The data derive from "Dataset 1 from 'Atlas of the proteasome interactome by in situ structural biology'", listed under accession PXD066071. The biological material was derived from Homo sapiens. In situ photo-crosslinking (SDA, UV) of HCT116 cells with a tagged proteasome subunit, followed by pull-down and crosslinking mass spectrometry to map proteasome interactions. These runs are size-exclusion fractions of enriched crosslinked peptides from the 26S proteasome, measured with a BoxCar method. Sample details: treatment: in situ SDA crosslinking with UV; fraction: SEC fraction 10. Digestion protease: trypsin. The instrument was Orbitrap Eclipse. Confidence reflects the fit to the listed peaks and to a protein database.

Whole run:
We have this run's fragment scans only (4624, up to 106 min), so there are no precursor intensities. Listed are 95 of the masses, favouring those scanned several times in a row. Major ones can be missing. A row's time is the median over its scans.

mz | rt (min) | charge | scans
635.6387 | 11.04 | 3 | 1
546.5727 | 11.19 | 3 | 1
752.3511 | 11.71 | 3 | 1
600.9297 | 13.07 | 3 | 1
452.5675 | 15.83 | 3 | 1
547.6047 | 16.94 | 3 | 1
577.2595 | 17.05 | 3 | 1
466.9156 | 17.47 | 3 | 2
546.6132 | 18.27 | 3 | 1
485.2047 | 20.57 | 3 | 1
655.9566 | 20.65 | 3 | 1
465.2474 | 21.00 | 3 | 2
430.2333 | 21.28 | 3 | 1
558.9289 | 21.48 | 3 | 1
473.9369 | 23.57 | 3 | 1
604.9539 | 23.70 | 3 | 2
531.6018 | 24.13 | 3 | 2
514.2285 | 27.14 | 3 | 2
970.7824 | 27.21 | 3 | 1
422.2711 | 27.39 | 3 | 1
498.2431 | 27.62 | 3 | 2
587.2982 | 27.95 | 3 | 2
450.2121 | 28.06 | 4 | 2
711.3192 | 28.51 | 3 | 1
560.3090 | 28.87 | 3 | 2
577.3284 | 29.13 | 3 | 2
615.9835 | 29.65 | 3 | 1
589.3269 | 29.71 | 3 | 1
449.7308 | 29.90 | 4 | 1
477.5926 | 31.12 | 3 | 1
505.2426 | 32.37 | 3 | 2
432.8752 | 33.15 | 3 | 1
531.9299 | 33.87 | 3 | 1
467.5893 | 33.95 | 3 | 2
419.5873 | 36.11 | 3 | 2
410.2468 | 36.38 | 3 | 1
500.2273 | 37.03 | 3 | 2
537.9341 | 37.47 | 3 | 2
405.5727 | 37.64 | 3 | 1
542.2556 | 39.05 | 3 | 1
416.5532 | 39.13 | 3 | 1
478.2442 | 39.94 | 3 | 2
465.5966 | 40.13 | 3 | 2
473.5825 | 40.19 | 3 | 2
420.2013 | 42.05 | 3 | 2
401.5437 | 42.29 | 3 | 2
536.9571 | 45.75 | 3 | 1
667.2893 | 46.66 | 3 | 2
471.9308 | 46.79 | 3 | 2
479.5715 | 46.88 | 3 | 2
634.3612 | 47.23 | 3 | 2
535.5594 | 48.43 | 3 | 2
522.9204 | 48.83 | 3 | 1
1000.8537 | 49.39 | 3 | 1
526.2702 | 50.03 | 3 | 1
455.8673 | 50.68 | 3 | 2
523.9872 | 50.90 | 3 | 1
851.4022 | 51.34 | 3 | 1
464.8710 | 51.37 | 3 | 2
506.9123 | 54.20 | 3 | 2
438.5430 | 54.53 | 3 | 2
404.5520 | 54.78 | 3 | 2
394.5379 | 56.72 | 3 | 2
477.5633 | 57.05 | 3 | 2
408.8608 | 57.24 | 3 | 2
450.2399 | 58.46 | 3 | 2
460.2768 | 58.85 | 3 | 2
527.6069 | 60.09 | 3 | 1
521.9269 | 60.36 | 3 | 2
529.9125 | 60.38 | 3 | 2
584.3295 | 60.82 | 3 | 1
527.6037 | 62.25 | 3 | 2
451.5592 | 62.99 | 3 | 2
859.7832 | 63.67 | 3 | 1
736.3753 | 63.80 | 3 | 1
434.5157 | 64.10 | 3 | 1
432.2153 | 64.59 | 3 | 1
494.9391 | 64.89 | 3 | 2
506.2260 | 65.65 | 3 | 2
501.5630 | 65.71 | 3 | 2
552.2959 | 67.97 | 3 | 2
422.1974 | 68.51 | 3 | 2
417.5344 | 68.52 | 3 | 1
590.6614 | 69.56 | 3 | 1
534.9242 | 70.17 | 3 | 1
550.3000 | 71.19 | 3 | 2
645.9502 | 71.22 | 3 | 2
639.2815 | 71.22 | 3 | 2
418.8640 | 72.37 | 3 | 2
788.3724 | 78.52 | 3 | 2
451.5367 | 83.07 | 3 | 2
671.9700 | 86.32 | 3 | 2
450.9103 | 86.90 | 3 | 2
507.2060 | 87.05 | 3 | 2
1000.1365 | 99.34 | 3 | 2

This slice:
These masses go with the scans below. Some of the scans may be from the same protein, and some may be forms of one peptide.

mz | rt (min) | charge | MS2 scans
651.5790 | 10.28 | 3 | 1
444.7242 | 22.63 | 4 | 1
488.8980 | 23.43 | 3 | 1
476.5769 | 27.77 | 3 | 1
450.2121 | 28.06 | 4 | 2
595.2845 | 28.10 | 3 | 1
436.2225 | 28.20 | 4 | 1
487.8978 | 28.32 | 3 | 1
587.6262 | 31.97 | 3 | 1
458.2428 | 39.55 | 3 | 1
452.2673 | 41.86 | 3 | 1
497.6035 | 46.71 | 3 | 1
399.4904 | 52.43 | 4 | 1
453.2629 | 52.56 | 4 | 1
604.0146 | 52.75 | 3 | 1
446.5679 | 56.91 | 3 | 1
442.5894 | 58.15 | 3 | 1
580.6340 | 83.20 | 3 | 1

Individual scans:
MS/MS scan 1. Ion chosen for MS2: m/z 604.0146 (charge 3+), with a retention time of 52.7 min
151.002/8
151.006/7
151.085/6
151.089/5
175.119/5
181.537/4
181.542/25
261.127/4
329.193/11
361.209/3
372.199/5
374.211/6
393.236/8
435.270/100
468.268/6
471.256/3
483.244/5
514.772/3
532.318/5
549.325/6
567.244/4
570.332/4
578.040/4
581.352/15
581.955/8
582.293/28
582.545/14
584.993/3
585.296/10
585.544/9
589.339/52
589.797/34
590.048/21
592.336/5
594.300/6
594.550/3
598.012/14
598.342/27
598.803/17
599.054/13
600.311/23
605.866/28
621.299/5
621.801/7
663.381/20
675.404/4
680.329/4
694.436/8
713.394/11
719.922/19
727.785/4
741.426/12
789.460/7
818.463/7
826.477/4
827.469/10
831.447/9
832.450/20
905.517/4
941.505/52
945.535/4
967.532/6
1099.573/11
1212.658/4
Top candidate: TNRIDILDSALLRPGR
Est. probability: 0.99
From: 26S proteasome regulatory subunit 8 (PSMC5, P62195)
Annotation: 175.119 -> y1 | 329.193 -> y3 | 435.270 -> y8 2+ | 549.325 -> y10 2+ | 605.866 -> y11 2+ | 719.922 -> y13 2+ | 532.318 -> y14 3+ | 570.332 -> y15 3+ | 372.199 -> b3 | 600.311 -> b5 | 713.394 -> b6 | 826.477 -> b7 | 941.505 -> b8 | 471.256 -> b8 2+ | 514.772 -> b9 2+ | 1099.573 -> b10 | 1212.658 -> b11 | 663.381 -> b12 2+ | 741.426 -> b13 2+ | 818.463 -> b15 2+ | 468.268 -> y4-NH3 | 581.352 -> y5-NH3 | 694.436 -> y6-NH3 | 967.532 -> y9-NH3 | 789.460 -> y14-NH3 2+ | 598.012 -> precursor-H2O 3+ | 598.342 -> precursor-NH3 3+ | 905.517 -> precursor 2+

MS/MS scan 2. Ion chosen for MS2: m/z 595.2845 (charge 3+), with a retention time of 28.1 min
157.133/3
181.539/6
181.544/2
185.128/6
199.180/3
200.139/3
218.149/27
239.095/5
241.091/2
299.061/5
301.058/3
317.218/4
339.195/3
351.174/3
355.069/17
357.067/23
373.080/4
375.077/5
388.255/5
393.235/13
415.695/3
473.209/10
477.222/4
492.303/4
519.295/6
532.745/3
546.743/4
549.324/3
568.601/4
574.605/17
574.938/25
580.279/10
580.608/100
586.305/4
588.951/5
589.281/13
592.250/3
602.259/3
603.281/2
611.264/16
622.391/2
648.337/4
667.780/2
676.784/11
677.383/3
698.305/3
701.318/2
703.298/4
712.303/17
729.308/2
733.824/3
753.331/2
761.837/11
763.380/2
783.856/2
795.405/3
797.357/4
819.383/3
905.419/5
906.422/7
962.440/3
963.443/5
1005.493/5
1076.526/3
Top candidate: RVHVTQEDFEMAVAK + an aluminium ion in place of three protons (+23.958 Da) (site open)
Est. probability: 0.90
From: 26S proteasome regulatory subunit 8 (PSMC5, P62195)
Annotation: 218.149 -> y2 | 317.218 -> y3 | 388.255 -> y4 | 519.295 -> y5 | 648.337 -> y6 | 795.405 -> y7 | 393.235 -> b3 | 492.303 -> b4 | 783.856 -> b13 2+ | 200.139 -> y2-H2O | 589.281 -> precursor-H2O 3+

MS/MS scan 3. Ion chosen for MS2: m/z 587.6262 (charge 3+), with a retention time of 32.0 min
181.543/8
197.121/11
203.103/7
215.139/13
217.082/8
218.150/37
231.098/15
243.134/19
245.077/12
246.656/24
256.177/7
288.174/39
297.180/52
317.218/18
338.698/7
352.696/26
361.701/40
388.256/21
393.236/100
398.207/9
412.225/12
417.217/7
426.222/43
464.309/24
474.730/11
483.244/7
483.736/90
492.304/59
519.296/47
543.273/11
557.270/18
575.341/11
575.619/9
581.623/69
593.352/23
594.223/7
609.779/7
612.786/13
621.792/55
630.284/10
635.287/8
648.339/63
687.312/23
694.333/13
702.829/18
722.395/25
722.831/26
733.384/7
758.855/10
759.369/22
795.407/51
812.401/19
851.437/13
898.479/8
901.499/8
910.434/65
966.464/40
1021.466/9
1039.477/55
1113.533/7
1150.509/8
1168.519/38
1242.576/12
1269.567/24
Relative to scan 2, the neutral mass is about 22.97 Da lighter. Recurring here: scan 2's b3, b4, y2, y3, y4, y5, y6 and y7.
Top candidate: RVHVTQ[Deamidated]EDFEMAVAK
Est. probability: 0.99
From: 26S proteasome regulatory subunit 8 (PSMC5, P62195)
Annotation: 218.150 -> y2 | 317.218 -> y3 | 388.256 -> y4 | 519.296 -> y5 | 648.339 -> y6 | 795.407 -> y7 | 398.207 -> y7 2+ | 910.434 -> y8 | 1039.477 -> y9 | 1168.519 -> y10 | 1269.567 -> y11 | 635.287 -> y11 2+ | 256.177 -> b2 | 393.236 -> b3 | 197.121 -> b3 2+ | 492.304 -> b4 | 246.656 -> b4 2+ | 593.352 -> b5 | 297.180 -> b5 2+ | 722.395 -> b6 | 361.701 -> b6 2+ | 851.437 -> b7 | 426.222 -> b7 2+ | 966.464 -> b8 | 483.736 -> b8 2+ | 1113.533 -> b9 | 557.270 -> b9 2+ | 1242.576 -> b10 | 621.792 -> b10 2+ | 687.312 -> b11 2+ | 722.831 -> b12 2+ | 1021.466 -> y9-H2O | 1150.509 -> y10-H2O | 575.341 -> b5-H2O | 288.174 -> b5-H2O 2+ | 352.696 -> b6-H2O 2+ | 417.217 -> b7-H2O 2+ | 474.730 -> b8-H2O 2+ | 612.786 -> b10-H2O 2+ | 464.309 -> a4 | 581.623 -> precursor-H2O 3+ | 203.103 -> internal TQ[Deamidated]-CO | 217.082 -> internal ED-CO | 231.098 -> internal TQ[Deamidated] | 245.077 -> internal ED

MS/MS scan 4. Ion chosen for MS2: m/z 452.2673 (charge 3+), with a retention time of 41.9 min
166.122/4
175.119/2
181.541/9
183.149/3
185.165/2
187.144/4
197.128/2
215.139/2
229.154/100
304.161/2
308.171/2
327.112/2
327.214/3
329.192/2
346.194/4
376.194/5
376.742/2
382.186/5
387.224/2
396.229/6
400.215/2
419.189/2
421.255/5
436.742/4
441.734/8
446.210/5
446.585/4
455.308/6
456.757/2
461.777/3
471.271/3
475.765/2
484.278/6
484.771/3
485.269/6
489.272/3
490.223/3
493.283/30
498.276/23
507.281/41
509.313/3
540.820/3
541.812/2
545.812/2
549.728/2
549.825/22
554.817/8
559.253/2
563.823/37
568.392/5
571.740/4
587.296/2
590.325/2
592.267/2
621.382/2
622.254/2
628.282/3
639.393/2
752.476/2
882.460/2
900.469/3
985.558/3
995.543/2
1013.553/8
Top candidate: RGLKPSC[Carbamidomethyl]TIIPL
Est. probability: 0.99
From: Fatty acid synthase (FASN, P49327)
Annotation: 229.154 -> y2 | 327.214 -> b3 | 455.308 -> b4 | 639.393 -> b6 | 400.215 -> b7 2+ | 900.469 -> b8 | 1013.553 -> b9 | 507.281 -> b9 2+ | 563.823 -> b10 2+ | 621.382 -> b6-H2O | 882.460 -> b8-H2O | 441.734 -> b8-H2O 2+ | 995.543 -> b9-H2O | 498.276 -> b9-H2O 2+ | 554.817 -> b10-H2O 2+ | 985.558 -> a9 | 187.144 -> internal TI-CO | 197.128 -> internal TI-H2O | 215.139 -> internal TI | 559.253 -> internal PSC[Carbamidomethyl]TI

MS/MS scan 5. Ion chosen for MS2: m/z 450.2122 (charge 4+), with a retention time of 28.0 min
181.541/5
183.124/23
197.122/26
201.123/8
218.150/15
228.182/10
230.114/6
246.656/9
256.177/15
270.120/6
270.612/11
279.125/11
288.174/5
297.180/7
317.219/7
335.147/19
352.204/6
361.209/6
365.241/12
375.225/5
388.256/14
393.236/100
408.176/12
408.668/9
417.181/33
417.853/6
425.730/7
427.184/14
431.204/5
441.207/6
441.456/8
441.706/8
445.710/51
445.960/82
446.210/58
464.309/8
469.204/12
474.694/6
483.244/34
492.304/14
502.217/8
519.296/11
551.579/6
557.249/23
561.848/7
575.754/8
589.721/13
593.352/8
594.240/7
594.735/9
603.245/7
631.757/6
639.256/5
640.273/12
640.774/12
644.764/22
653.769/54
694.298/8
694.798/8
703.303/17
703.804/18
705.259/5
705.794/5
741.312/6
Relative to scan 2, the neutral mass is about 13.99 Da heavier. Recurring here: that scan's b3, b4, y2, y3, y4 and y5.
Top candidate: RVHVTQEDFEMAVAK with a calcium ion in place of two protons (+37.947 Da); the site is not settled
Est. probability: 0.90
From: 26S proteasome regulatory subunit 8 (PSMC5, P62195)
Annotation: 218.150 -> y2 | 317.219 -> y3 | 388.256 -> y4 | 519.296 -> y5 | 417.181 -> y7 2+ | 474.694 -> y8 2+ | 603.245 -> y10 2+ | 653.769 -> y11 2+ | 703.303 -> y12 2+ | 256.177 -> b2 | 393.236 -> b3 | 197.122 -> b3 2+ | 492.304 -> b4 | 246.656 -> b4 2+ | 593.352 -> b5 | 297.180 -> b5 2+ | 361.209 -> b6 2+ | 425.730 -> b7 2+ | 483.244 -> b8 2+ | 640.273 -> b10 2+ | 427.184 -> b10 3+ | 705.794 -> b11 2+ | 741.312 -> b12 2+ | 201.123 -> y2-NH3 | 408.176 -> y7-H2O 2+ | 408.668 -> y7-NH3 2+ | 594.240 -> y10-H2O 2+ | 594.735 -> y10-NH3 2+ | 644.764 -> y11-H2O 2+ | 694.298 -> y12-H2O 2+ | 375.225 -> b3-H2O | 288.174 -> b5-H2O 2+ | 352.204 -> b6-H2O 2+ | 631.757 -> b10-NH3 2+ | 228.182 -> a2 | 365.241 -> a3 | 464.309 -> a4 | 445.710 -> precursor-H2O 4+ | 445.960 -> precursor-NH3 4+ | 230.114 -> internal TQ | 446.210 -> precursor-NH3 4+ M+1 | 640.774 -> b10 2+ M+1 | 694.798 -> y12-H2O 2+ M+1 | 703.804 -> y12 2+ M+1

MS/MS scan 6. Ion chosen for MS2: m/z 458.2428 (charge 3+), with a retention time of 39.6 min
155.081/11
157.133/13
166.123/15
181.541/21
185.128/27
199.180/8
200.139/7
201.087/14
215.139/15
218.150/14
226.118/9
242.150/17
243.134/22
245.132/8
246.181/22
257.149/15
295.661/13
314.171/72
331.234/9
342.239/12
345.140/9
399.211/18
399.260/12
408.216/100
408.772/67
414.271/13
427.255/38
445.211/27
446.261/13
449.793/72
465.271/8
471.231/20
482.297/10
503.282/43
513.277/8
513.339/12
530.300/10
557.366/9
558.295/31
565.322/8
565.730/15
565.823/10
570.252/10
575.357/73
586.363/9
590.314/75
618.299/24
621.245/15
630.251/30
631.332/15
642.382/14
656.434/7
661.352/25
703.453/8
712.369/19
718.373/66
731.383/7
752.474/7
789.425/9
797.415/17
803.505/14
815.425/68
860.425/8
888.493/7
Top candidate: IAELMPGASGAEVK
Est. probability: 0.99
From: 26S proteasome regulatory subunit 8 (PSMC5, P62195)
Annotation: 246.181 -> y2 | 446.261 -> y4 | 503.282 -> y5 | 590.314 -> y6 | 295.661 -> y6 2+ | 661.352 -> y7 | 718.373 -> y8 | 815.425 -> y9 | 408.216 -> y9 2+ | 185.128 -> b2 | 314.171 -> b3 | 427.255 -> b4 | 558.295 -> b5 | 712.369 -> b7 | 797.415 -> y9-H2O | 399.211 -> y9-H2O 2+ | 157.133 -> a2 | 399.260 -> a4 | 530.300 -> a5 | 155.081 -> internal PG | 201.087 -> internal AE | 215.139 -> internal EL-CO | 226.118 -> internal PGA | 243.134 -> internal EL | 245.132 -> internal LM | 345.140 -> internal SGAE | 445.211 -> internal AELM
Probably mixed in: AGLLQVYIHTQK, charge 3, m/z 457.60; its peaks: 242.150 -> b3 | 513.277 -> y4 | 789.425 -> y6 | 888.493 -> y7

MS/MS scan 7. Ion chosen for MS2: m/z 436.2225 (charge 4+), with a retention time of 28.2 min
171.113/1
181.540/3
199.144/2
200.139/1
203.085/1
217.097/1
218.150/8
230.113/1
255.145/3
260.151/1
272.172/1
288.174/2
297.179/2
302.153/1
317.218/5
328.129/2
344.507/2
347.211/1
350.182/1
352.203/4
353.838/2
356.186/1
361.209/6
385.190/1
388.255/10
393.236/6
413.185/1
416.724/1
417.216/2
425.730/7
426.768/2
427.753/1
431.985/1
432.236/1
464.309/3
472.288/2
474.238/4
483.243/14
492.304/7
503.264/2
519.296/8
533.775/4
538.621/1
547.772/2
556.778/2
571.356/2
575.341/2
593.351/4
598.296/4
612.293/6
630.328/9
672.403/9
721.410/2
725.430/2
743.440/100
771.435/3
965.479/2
Against scan 3, this peptide measures about 19.00 Da lighter. Shared peaks include scan 3's b3, b4, b5, b5 2+, y2, y3, y4 and y5. Shifted by that mass, divided by the ion's charge: that scan's b10 2+ to 612.293.
Top candidate: RVHVTQEDFE[Dehydrated]MAVAK
Est. probability: 0.85
Other contenders: none of these 0.15
From: 26S proteasome regulatory subunit 8 (PSMC5, P62195)
Annotation: 218.150 -> y2 | 317.218 -> y3 | 388.255 -> y4 | 519.296 -> y5 | 260.151 -> y5 2+ | 630.328 -> y6 | 393.236 -> b3 | 492.304 -> b4 | 593.351 -> b5 | 297.179 -> b5 2+ | 721.410 -> b6 | 361.209 -> b6 2+ | 425.730 -> b7 2+ | 965.479 -> b8 | 483.243 -> b8 2+ | 556.778 -> b9 2+ | 612.293 -> b10 2+ | 200.139 -> y2-H2O | 575.341 -> b5-H2O | 288.174 -> b5-H2O 2+ | 352.203 -> b6-H2O 2+ | 416.724 -> b7-H2O 2+ | 417.216 -> b7-NH3 2+ | 474.238 -> b8-H2O 2+ | 547.772 -> b9-H2O 2+ | 464.309 -> a4 | 171.113 -> internal AV | 203.085 -> internal MA | 230.113 -> internal TQ | 302.153 -> internal MAV | 413.185 -> internal E[Dehydrated]MAV

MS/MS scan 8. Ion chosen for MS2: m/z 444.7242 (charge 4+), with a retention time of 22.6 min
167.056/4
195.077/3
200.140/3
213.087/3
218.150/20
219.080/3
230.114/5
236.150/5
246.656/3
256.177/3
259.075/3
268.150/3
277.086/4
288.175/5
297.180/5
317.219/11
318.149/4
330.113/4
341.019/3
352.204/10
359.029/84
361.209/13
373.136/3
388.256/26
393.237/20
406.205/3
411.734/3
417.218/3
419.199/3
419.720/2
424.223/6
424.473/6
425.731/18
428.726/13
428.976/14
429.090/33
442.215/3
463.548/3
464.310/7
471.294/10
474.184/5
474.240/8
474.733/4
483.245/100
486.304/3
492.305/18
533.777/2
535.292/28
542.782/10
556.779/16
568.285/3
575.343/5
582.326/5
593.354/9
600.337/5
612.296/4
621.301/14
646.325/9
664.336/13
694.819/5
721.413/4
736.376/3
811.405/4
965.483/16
Against scan 2, the neutral mass is about 7.96 Da lighter. Shared peaks include that scan's b3, b4, y2, y3 and y4.
Top candidate: RVHVTQEDFEM[Oxidation]AVAK
Est. probability: 0.99
From: 26S proteasome regulatory subunit 8 (PSMC5, P62195)
Annotation: 218.150 -> y2 | 317.219 -> y3 | 388.256 -> y4 | 535.292 -> y5 | 268.150 -> y5 2+ | 664.336 -> y6 | 811.405 -> y7 | 406.205 -> y7 2+ | 256.177 -> b2 | 393.237 -> b3 | 492.305 -> b4 | 246.656 -> b4 2+ | 593.354 -> b5 | 297.180 -> b5 2+ | 721.413 -> b6 | 361.209 -> b6 2+ | 425.731 -> b7 2+ | 965.483 -> b8 | 483.245 -> b8 2+ | 556.779 -> b9 2+ | 621.301 -> b10 2+ | 694.819 -> b11 2+ | 463.548 -> b11 3+ | 200.140 -> y2-H2O | 471.294 -> y5-CH4SO | 236.150 -> y5-CH4SO 2+ | 600.337 -> y6-CH4SO | 646.325 -> y6-H2O | 575.343 -> b5-H2O | 288.175 -> b5-H2O 2+ | 352.204 -> b6-H2O 2+ | 417.218 -> b7-NH3 2+ | 474.240 -> b8-H2O 2+ | 474.733 -> b8-NH3 2+ | 612.296 -> b10-H2O 2+ | 464.310 -> a4 | 428.726 -> precursor-CH4SO 4+ | 219.080 -> internal M[Oxidation]A | 230.114 -> internal TQ | 259.075 -> internal EM[Oxidation]-H2O | 277.086 -> internal EM[Oxidation] | 318.149 -> internal M[Oxidation]AV | 373.136 -> internal QED | 474.184 -> internal TQED | 428.976 -> precursor-CH4SO 4+ M+1

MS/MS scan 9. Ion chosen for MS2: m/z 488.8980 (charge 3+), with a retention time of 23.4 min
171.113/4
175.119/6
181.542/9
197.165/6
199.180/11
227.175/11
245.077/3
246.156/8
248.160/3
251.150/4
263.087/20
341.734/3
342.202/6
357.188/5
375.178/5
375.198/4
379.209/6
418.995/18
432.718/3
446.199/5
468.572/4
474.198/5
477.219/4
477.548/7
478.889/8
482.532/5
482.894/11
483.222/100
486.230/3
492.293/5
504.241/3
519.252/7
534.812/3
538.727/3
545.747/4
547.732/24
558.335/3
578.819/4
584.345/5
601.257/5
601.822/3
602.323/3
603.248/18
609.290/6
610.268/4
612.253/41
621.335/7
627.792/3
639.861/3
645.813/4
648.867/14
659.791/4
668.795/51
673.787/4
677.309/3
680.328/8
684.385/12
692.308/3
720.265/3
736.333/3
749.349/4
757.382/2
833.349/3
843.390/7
Top candidate: KIEFPPPNEEAR plus a calcium ion in place of two protons (+37.947 Da), site not determined
Est. probability: 0.90
From: 26S proteasome regulatory subunit 8 (PSMC5, P62195)
Annotation: 175.119 -> y1 | 246.156 -> y2 | 375.198 -> y3 | 474.198 -> y8 2+ | 547.732 -> y9 2+ | 612.253 -> y10 2+ | 668.795 -> y11 2+ | 446.199 -> y11 3+ | 545.747 -> b9 2+ | 610.268 -> b10 2+ | 357.188 -> y3-H2O | 263.087 -> y4-NH3 2+ | 538.727 -> y9-H2O 2+ | 603.248 -> y10-H2O 2+ | 659.791 -> y11-H2O 2+ | 601.257 -> b10-H2O 2+ | 482.894 -> precursor-H2O 3+ | 483.222 -> precursor-NH3 3+

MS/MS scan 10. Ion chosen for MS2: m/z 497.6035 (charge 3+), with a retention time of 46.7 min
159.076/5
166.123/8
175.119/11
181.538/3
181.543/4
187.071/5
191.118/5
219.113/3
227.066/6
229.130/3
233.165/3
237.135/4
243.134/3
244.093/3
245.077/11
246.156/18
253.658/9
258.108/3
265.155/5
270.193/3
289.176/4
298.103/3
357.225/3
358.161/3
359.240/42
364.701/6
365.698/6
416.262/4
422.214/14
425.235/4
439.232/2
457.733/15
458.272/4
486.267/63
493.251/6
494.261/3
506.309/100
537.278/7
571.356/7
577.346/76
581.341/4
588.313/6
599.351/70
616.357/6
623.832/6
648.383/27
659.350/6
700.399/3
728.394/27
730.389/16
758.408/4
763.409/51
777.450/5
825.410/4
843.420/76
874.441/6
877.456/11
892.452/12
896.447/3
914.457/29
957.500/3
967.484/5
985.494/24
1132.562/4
Top candidate: RISEIEDAAFLAR
Est. probability: 0.99
From: Erlin-1 (ERLIN1, O75477)
Annotation: 175.119 -> y1 | 246.156 -> y2 | 359.240 -> y3 | 506.309 -> y4 | 253.658 -> y4 2+ | 577.346 -> y5 | 289.176 -> y5 2+ | 648.383 -> y6 | 763.409 -> y7 | 892.452 -> y8 | 270.193 -> b2 | 357.225 -> b3 | 486.267 -> b4 | 599.351 -> b5 | 728.394 -> b6 | 364.701 -> b6 2+ | 843.420 -> b7 | 422.214 -> b7 2+ | 914.457 -> b8 | 457.733 -> b8 2+ | 985.494 -> b9 | 493.251 -> b9 2+ | 1132.562 -> b10 | 229.130 -> y2-NH3 | 874.441 -> y8-H2O | 581.341 -> b5-H2O | 825.410 -> b7-H2O | 896.447 -> b8-H2O | 967.484 -> b9-H2O | 458.272 -> a4 | 571.356 -> a5 | 700.399 -> a6 | 957.500 -> a9 | 159.076 -> internal DA-CO | 187.071 -> internal DA | 191.118 -> internal AF-CO | 219.113 -> internal AF | 227.066 -> internal ED-H2O | 243.134 -> internal EI | 245.077 -> internal ED | 258.108 -> internal DAA | 358.161 -> internal IED

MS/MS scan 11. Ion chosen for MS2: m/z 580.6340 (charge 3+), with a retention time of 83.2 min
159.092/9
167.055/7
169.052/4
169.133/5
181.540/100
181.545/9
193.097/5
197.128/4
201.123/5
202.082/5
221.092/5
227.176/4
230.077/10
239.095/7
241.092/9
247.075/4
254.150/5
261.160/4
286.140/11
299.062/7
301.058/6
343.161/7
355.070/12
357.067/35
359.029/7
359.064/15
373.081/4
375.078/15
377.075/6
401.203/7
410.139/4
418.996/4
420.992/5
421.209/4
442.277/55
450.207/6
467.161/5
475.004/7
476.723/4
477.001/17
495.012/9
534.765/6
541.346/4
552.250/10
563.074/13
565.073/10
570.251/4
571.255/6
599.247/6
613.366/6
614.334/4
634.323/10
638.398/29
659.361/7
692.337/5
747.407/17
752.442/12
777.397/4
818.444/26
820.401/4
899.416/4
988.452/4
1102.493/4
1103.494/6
Top candidate: ASLESWWQNPVPGLR
Est. probability: 0.90
From: 2'-5'-oligoadenylate synthase 3 (OAS3, Q9Y6K5)
Annotation: 442.277 -> y4 | 541.346 -> y5 | 638.398 -> y6 | 752.442 -> y7 | 401.203 -> b4 | 988.452 -> b8 | 1102.493 -> b9 | 254.150 -> b3-H2O | 159.092 -> imm(W)

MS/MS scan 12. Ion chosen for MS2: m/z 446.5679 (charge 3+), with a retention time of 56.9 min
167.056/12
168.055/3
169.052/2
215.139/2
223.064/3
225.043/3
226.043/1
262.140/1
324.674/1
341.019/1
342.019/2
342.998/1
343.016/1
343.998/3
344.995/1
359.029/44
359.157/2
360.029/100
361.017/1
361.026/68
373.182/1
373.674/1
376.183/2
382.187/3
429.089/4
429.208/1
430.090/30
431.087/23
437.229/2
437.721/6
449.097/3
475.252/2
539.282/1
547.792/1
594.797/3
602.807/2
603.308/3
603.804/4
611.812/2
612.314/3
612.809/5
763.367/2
Top candidate: IEELQLIVNDK plus an aluminium ion in place of three protons (+23.958 Da), site not determined
Est. probability: 0.40
Other contenders: none of these 0.60
From: 26S proteasome regulatory subunit 8 (PSMC5, P62195), if the peptide is right
Annotation: 262.140 -> y2 | 376.183 -> y3 | 475.252 -> y4 | 612.809 -> y10 2+ | 359.157 -> y3-NH3 | 539.282 -> y9-H2O 2+ | 603.804 -> y10-H2O 2+ | 215.139 -> a2

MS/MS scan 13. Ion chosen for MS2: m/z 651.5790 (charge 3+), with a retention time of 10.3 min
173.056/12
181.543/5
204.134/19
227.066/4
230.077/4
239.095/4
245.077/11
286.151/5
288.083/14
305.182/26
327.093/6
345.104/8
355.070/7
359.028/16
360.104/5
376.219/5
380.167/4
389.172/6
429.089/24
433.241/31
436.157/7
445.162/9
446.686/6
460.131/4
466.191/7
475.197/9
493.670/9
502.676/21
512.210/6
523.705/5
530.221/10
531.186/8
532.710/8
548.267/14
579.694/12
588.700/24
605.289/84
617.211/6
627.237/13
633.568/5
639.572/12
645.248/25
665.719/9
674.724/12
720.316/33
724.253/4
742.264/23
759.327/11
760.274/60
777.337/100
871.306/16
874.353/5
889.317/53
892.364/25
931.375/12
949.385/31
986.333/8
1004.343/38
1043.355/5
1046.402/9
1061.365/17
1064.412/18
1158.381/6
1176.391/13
Top candidate: ERDEDDEDGDGDGDGATGK
Est. probability: 0.99
From: Methionine aminopeptidase 2 (METAP2, P50579)
Annotation: 204.134 -> y2 | 305.182 -> y3 | 376.219 -> y4 | 433.241 -> y5 | 548.267 -> y6 | 605.289 -> y7 | 720.316 -> y8 | 777.337 -> y9 | 389.172 -> y9 2+ | 892.364 -> y10 | 446.686 -> y10 2+ | 949.385 -> y11 | 475.197 -> y11 2+ | 1064.412 -> y12 | 532.710 -> y12 2+ | 286.151 -> b2 | 530.221 -> b4 | 645.248 -> b5 | 760.274 -> b6 | 889.317 -> b7 | 445.162 -> b7 2+ | 1004.343 -> b8 | 502.676 -> b8 2+ | 1061.365 -> b9 | 531.186 -> b9 2+ | 1176.391 -> b10 | 588.700 -> b10 2+ | 617.211 -> b11 2+ | 674.724 -> b12 2+ | 759.327 -> y9-H2O | 380.167 -> y9-H2O 2+ | 874.353 -> y10-H2O | 931.375 -> y11-H2O | 466.191 -> y11-H2O 2+ | 1046.402 -> y12-H2O | 523.705 -> y12-H2O 2+ | 512.210 -> b4-H2O | 627.237 -> b5-H2O | 742.264 -> b6-H2O | 871.306 -> b7-H2O | 436.157 -> b7-H2O 2+ | 986.333 -> b8-H2O | 493.670 -> b8-H2O 2+ | 1043.355 -> b9-H2O | 1158.381 -> b10-H2O | 579.694 -> b10-H2O 2+ | 665.719 -> b12-H2O 2+ | 173.056 -> internal DG | 227.066 -> internal DE-H2O | 230.077 -> internal GDG | 245.077 -> internal DE | 288.083 -> internal DGD | 345.104 -> internal DGDG | 360.104 -> internal DED

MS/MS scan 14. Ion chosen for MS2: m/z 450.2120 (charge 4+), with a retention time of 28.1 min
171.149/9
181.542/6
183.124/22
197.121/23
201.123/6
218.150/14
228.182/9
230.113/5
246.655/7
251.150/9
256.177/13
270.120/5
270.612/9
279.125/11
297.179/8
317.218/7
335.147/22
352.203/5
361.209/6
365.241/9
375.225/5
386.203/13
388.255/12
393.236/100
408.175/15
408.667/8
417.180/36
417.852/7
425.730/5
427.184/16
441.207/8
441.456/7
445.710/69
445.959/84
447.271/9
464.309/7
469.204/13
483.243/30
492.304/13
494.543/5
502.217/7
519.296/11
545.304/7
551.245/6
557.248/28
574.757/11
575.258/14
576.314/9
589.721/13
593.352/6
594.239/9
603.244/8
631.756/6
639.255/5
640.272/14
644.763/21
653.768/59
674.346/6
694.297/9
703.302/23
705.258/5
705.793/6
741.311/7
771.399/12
The same precursor as scan 5 and at about the same time. Recurring here: that scan's y2, y3, y4, y5, y7 2+, y10 2+, y11 2+ and y12 2+.
Top candidate: RVHVTQEDFEMAVAK, carrying a calcium ion in place of two protons (+37.947 Da) at an undetermined site
Est. probability: 0.90
From: 26S proteasome regulatory subunit 8 (PSMC5, P62195)
Annotation: 218.150 -> y2 | 317.218 -> y3 | 388.255 -> y4 | 519.296 -> y5 | 417.180 -> y7 2+ | 603.244 -> y10 2+ | 653.768 -> y11 2+ | 703.302 -> y12 2+ | 256.177 -> b2 | 393.236 -> b3 | 197.121 -> b3 2+ | 492.304 -> b4 | 246.655 -> b4 2+ | 593.352 -> b5 | 297.179 -> b5 2+ | 361.209 -> b6 2+ | 425.730 -> b7 2+ | 483.243 -> b8 2+ | 640.272 -> b10 2+ | 427.184 -> b10 3+ | 705.793 -> b11 2+ | 741.311 -> b12 2+ | 494.543 -> b12 3+ | 551.245 -> b14 3+ | 201.123 -> y2-NH3 | 408.175 -> y7-H2O 2+ | 408.667 -> y7-NH3 2+ | 594.239 -> y10-H2O 2+ | 644.763 -> y11-H2O 2+ | 694.297 -> y12-H2O 2+ | 375.225 -> b3-H2O | 352.203 -> b6-H2O 2+ | 631.756 -> b10-NH3 2+ | 228.182 -> a2 | 365.241 -> a3 | 464.309 -> a4 | 445.710 -> precursor-H2O 4+ | 445.959 -> precursor-NH3 4+ | 230.113 -> internal TQ

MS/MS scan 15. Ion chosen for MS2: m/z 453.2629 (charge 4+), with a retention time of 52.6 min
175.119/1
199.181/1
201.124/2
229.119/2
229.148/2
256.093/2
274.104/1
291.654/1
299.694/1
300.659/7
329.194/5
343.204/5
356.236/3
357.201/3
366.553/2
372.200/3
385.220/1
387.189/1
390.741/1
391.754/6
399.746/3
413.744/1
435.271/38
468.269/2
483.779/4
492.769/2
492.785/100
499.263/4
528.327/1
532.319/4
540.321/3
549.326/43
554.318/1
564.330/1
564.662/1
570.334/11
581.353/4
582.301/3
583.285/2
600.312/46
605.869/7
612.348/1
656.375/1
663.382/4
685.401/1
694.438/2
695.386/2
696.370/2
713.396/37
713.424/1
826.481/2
Same neutral mass as scan 1, at another charge and at about the same time. Recurring here: that scan's b12 2+, y1, y3, y8 2+, y10 2+, y11 2+, y14 3+ and y15 3+.
Top candidate: TNRIDILDSALLRPGR
Est. probability: 0.99
From: 26S proteasome regulatory subunit 8 (PSMC5, P62195)
Annotation: 175.119 -> y1 | 329.194 -> y3 | 299.694 -> y5 2+ | 356.236 -> y6 2+ | 391.754 -> y7 2+ | 435.271 -> y8 2+ | 492.785 -> y9 2+ | 549.326 -> y10 2+ | 366.553 -> y10 3+ | 605.869 -> y11 2+ | 532.319 -> y14 3+ | 570.334 -> y15 3+ | 372.200 -> b3 | 600.312 -> b5 | 300.659 -> b5 2+ | 713.396 -> b6 | 357.201 -> b6 2+ | 826.481 -> b7 | 413.744 -> b7 2+ | 663.382 -> b12 2+ | 468.269 -> y4-NH3 | 581.353 -> y5-NH3 | 694.438 -> y6-NH3 | 483.779 -> y9-H2O 2+ | 540.321 -> y10-H2O 2+ | 582.301 -> b5-H2O | 583.285 -> b5-NH3 | 291.654 -> b5-H2O 2+ | 695.386 -> b6-H2O | 696.370 -> b6-NH3 | 685.401 -> a6 | 201.124 -> internal ID-CO | 229.119 -> internal ID | 256.093 -> internal DSA-H2O | 274.104 -> internal DSA | 385.220 -> internal RID | 387.189 -> internal LDSA | 499.263 -> internal NRID

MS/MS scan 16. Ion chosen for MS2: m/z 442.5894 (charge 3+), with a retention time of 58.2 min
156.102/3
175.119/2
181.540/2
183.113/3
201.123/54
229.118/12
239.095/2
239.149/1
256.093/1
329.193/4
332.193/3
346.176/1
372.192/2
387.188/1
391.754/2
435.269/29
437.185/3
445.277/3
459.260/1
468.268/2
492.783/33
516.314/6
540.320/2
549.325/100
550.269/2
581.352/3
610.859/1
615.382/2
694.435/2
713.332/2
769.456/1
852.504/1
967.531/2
Compared with scan 1, the neutral mass is about 484.28 Da lighter. Recurring here: scan 1's y1, y3, y8 2+ and y10 2+. Shifted by that mass: scan 1's b6 to 229.118 (b2 here).
Top candidate: DILDSALLRPGR
Est. probability: 0.99
From: 26S proteasome regulatory subunit 8 (PSMC5, P62195)
Annotation: 175.119 -> y1 | 329.193 -> y3 | 391.754 -> y7 2+ | 435.269 -> y8 2+ | 492.783 -> y9 2+ | 549.325 -> y10 2+ | 229.118 -> b2 | 468.268 -> y4-NH3 | 581.352 -> y5-NH3 | 694.435 -> y6-NH3 | 852.504 -> y8-NH3 | 967.531 -> y9-NH3 | 540.320 -> y10-H2O 2+ | 201.123 -> a2 | 387.188 -> internal LDSA

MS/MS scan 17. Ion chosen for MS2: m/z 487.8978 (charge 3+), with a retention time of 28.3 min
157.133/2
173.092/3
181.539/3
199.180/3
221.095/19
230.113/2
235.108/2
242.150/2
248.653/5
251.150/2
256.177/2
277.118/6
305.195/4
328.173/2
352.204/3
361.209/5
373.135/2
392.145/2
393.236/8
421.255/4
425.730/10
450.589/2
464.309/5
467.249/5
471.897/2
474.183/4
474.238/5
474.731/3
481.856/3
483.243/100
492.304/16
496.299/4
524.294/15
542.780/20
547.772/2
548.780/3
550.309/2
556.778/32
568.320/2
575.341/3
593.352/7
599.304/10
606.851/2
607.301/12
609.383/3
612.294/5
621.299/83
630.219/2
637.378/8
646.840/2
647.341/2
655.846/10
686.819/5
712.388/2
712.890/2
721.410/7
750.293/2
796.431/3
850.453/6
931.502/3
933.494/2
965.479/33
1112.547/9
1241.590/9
Relative to scan 7, the neutral mass is about 280.19 Da lighter. The peaks in common include that scan's b4, b5, b6, b6 2+, b7 2+, b8, b8 2+ and b9 2+.
Top candidate: RVHVTQEDFEMA
Est. probability: 0.99
From: 26S proteasome regulatory subunit 8 (PSMC5, P62195)
Annotation: 221.095 -> y2 | 256.177 -> b2 | 393.236 -> b3 | 492.304 -> b4 | 593.352 -> b5 | 721.410 -> b6 | 361.209 -> b6 2+ | 850.453 -> b7 | 425.730 -> b7 2+ | 965.479 -> b8 | 483.243 -> b8 2+ | 1112.547 -> b9 | 556.778 -> b9 2+ | 1241.590 -> b10 | 621.299 -> b10 2+ | 686.819 -> b11 2+ | 575.341 -> b5-H2O | 352.204 -> b6-H2O 2+ | 474.238 -> b8-H2O 2+ | 474.731 -> b8-NH3 2+ | 547.772 -> b9-H2O 2+ | 612.294 -> b10-H2O 2+ | 464.309 -> a4 | 230.113 -> internal TQ | 277.118 -> internal FE | 373.135 -> internal QED | 392.145 -> internal EDF | 474.183 -> internal TQED

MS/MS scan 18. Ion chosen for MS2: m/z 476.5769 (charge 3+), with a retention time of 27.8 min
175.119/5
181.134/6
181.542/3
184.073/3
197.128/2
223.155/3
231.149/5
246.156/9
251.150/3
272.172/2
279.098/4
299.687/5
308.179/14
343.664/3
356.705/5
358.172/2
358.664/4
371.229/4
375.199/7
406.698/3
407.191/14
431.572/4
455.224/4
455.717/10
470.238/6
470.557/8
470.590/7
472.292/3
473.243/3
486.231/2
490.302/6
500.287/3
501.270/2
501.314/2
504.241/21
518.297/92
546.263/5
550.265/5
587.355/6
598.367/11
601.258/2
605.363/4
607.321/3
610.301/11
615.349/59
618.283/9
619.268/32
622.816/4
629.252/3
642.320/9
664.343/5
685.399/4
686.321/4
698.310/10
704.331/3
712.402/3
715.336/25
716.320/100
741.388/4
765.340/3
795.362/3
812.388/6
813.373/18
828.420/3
Against scan 9, the neutral mass is about 36.96 Da lighter. Shared peaks include scan 9's y1, y2 and y3. Moved by the same mass, divided by the ion's charge: that scan's y8 2+ to 455.717.
Top candidate: KIEFPPPN[Deamidated]EEAR
Est. probability: 0.98
From: 26S proteasome regulatory subunit 8 (PSMC5, P62195)
Annotation: 175.119 -> y1 | 246.156 -> y2 | 375.199 -> y3 | 504.241 -> y4 | 619.268 -> y5 | 716.320 -> y6 | 358.664 -> y6 2+ | 813.373 -> y7 | 407.191 -> y7 2+ | 455.717 -> y8 2+ | 371.229 -> b3 | 518.297 -> b4 | 615.349 -> b5 | 308.179 -> b5 2+ | 712.402 -> b6 | 356.705 -> b6 2+ | 358.172 -> y3-NH3 | 486.231 -> y4-H2O | 601.258 -> y5-H2O | 698.310 -> y6-H2O | 795.362 -> y7-H2O | 500.287 -> b4-H2O | 501.270 -> b4-NH3 | 490.302 -> a4 | 587.355 -> a5

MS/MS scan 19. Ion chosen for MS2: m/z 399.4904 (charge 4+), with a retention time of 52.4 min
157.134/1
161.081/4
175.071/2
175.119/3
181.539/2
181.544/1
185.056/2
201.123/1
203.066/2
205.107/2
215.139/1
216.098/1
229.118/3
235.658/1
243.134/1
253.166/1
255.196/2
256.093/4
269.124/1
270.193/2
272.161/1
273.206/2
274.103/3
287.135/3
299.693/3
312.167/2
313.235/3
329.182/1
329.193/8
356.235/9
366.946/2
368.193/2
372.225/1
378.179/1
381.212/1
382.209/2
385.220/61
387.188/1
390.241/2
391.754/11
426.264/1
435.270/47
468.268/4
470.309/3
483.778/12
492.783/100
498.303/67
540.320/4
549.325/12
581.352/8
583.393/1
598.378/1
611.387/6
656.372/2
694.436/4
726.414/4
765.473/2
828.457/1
Relative to scan 1, this peptide measures about 215.09 Da lighter. Shared peaks include scan 1's y1, y3, y8 2+ and y10 2+. Moved by the same mass: scan 1's b5 to 385.220 (b3 here), b6 to 498.303 (b4 here), b7 to 611.387 (b5 here), b8 to 726.414 (b6 here).
Top candidate: RIDILDSALLRPGR
Est. probability: 0.99
From: 26S proteasome regulatory subunit 8 (PSMC5, P62195)
Annotation: 175.119 -> y1 | 329.193 -> y3 | 598.378 -> y5 | 299.693 -> y5 2+ | 356.235 -> y6 2+ | 391.754 -> y7 2+ | 435.270 -> y8 2+ | 492.783 -> y9 2+ | 549.325 -> y10 2+ | 270.193 -> b2 | 385.220 -> b3 | 498.303 -> b4 | 611.387 -> b5 | 726.414 -> b6 | 312.167 -> y3-NH3 | 468.268 -> y4-NH3 | 581.352 -> y5-NH3 | 694.436 -> y6-NH3 | 765.473 -> y7-NH3 | 426.264 -> y8-H2O 2+ | 483.778 -> y9-H2O 2+ | 540.320 -> y10-H2O 2+ | 253.166 -> b2-NH3 | 368.193 -> b3-NH3 | 470.309 -> a4 | 583.393 -> a5 | 175.071 -> internal DS-CO | 185.056 -> internal DS-H2O | 201.123 -> internal ID-CO | 203.066 -> internal DS | 229.118 -> internal ID | 256.093 -> internal DSA-H2O | 272.161 -> internal SAL | 274.103 -> internal DSA | 387.188 -> internal LDSA

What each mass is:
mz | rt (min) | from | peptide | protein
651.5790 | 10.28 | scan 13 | ERDEDDEDGDGDGDGATGK | METAP2
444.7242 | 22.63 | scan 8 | RVHVTQEDFEM[Oxidation]AVAK | PSMC5
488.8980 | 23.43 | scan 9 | KIEFPPPNEEAR with a calcium ion in place of two protons (+37.947 Da) (unlocalised) | PSMC5
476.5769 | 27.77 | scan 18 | KIEFPPPN[Deamidated]EEAR | PSMC5
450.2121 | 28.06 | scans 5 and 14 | RVHVTQEDFEMAVAK and a calcium ion in place of two protons (+37.947 Da), position not fixed by the fragments | PSMC5
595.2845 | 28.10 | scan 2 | RVHVTQEDFEMAVAK and an aluminium ion in place of three protons (+23.958 Da), position not fixed by the fragments | PSMC5
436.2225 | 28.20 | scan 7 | RVHVTQEDFE[Dehydrated]MAVAK | PSMC5
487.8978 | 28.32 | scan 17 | RVHVTQEDFEMA | PSMC5
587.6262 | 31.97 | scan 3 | RVHVTQ[Deamidated]EDFEMAVAK | PSMC5
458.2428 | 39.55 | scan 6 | IAELMPGASGAEVK | PSMC5
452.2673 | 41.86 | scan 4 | RGLKPSC[Carbamidomethyl]TIIPL | FASN
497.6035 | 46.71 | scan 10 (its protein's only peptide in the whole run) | RISEIEDAAFLAR | ERLIN1 (rests on one peptide)
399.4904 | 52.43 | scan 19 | RIDILDSALLRPGR | PSMC5
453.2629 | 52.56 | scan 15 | TNRIDILDSALLRPGR | PSMC5
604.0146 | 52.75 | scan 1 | TNRIDILDSALLRPGR | PSMC5
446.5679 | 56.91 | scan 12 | IEELQLIVNDK plus an aluminium ion in place of three protons (+23.958 Da), site not determined (only a guess) | PSMC5, if the peptide is right
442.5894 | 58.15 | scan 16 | DILDSALLRPGR | PSMC5
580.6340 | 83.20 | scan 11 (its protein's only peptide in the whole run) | ASLESWWQNPVPGLR | OAS3 (rests on one peptide)

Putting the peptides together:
- Scans 1, 2, 3, 5, 6, 7, 8, 9, 14, 15, 16, 17, 18 and 19: 7 peptides of 26S proteasome regulatory subunit 8 (PSMC5, P62195). These scans cover residues 295-310, 314-325, 347-360 and 375-389 of its 406 residues. Scan 12 may belong here too.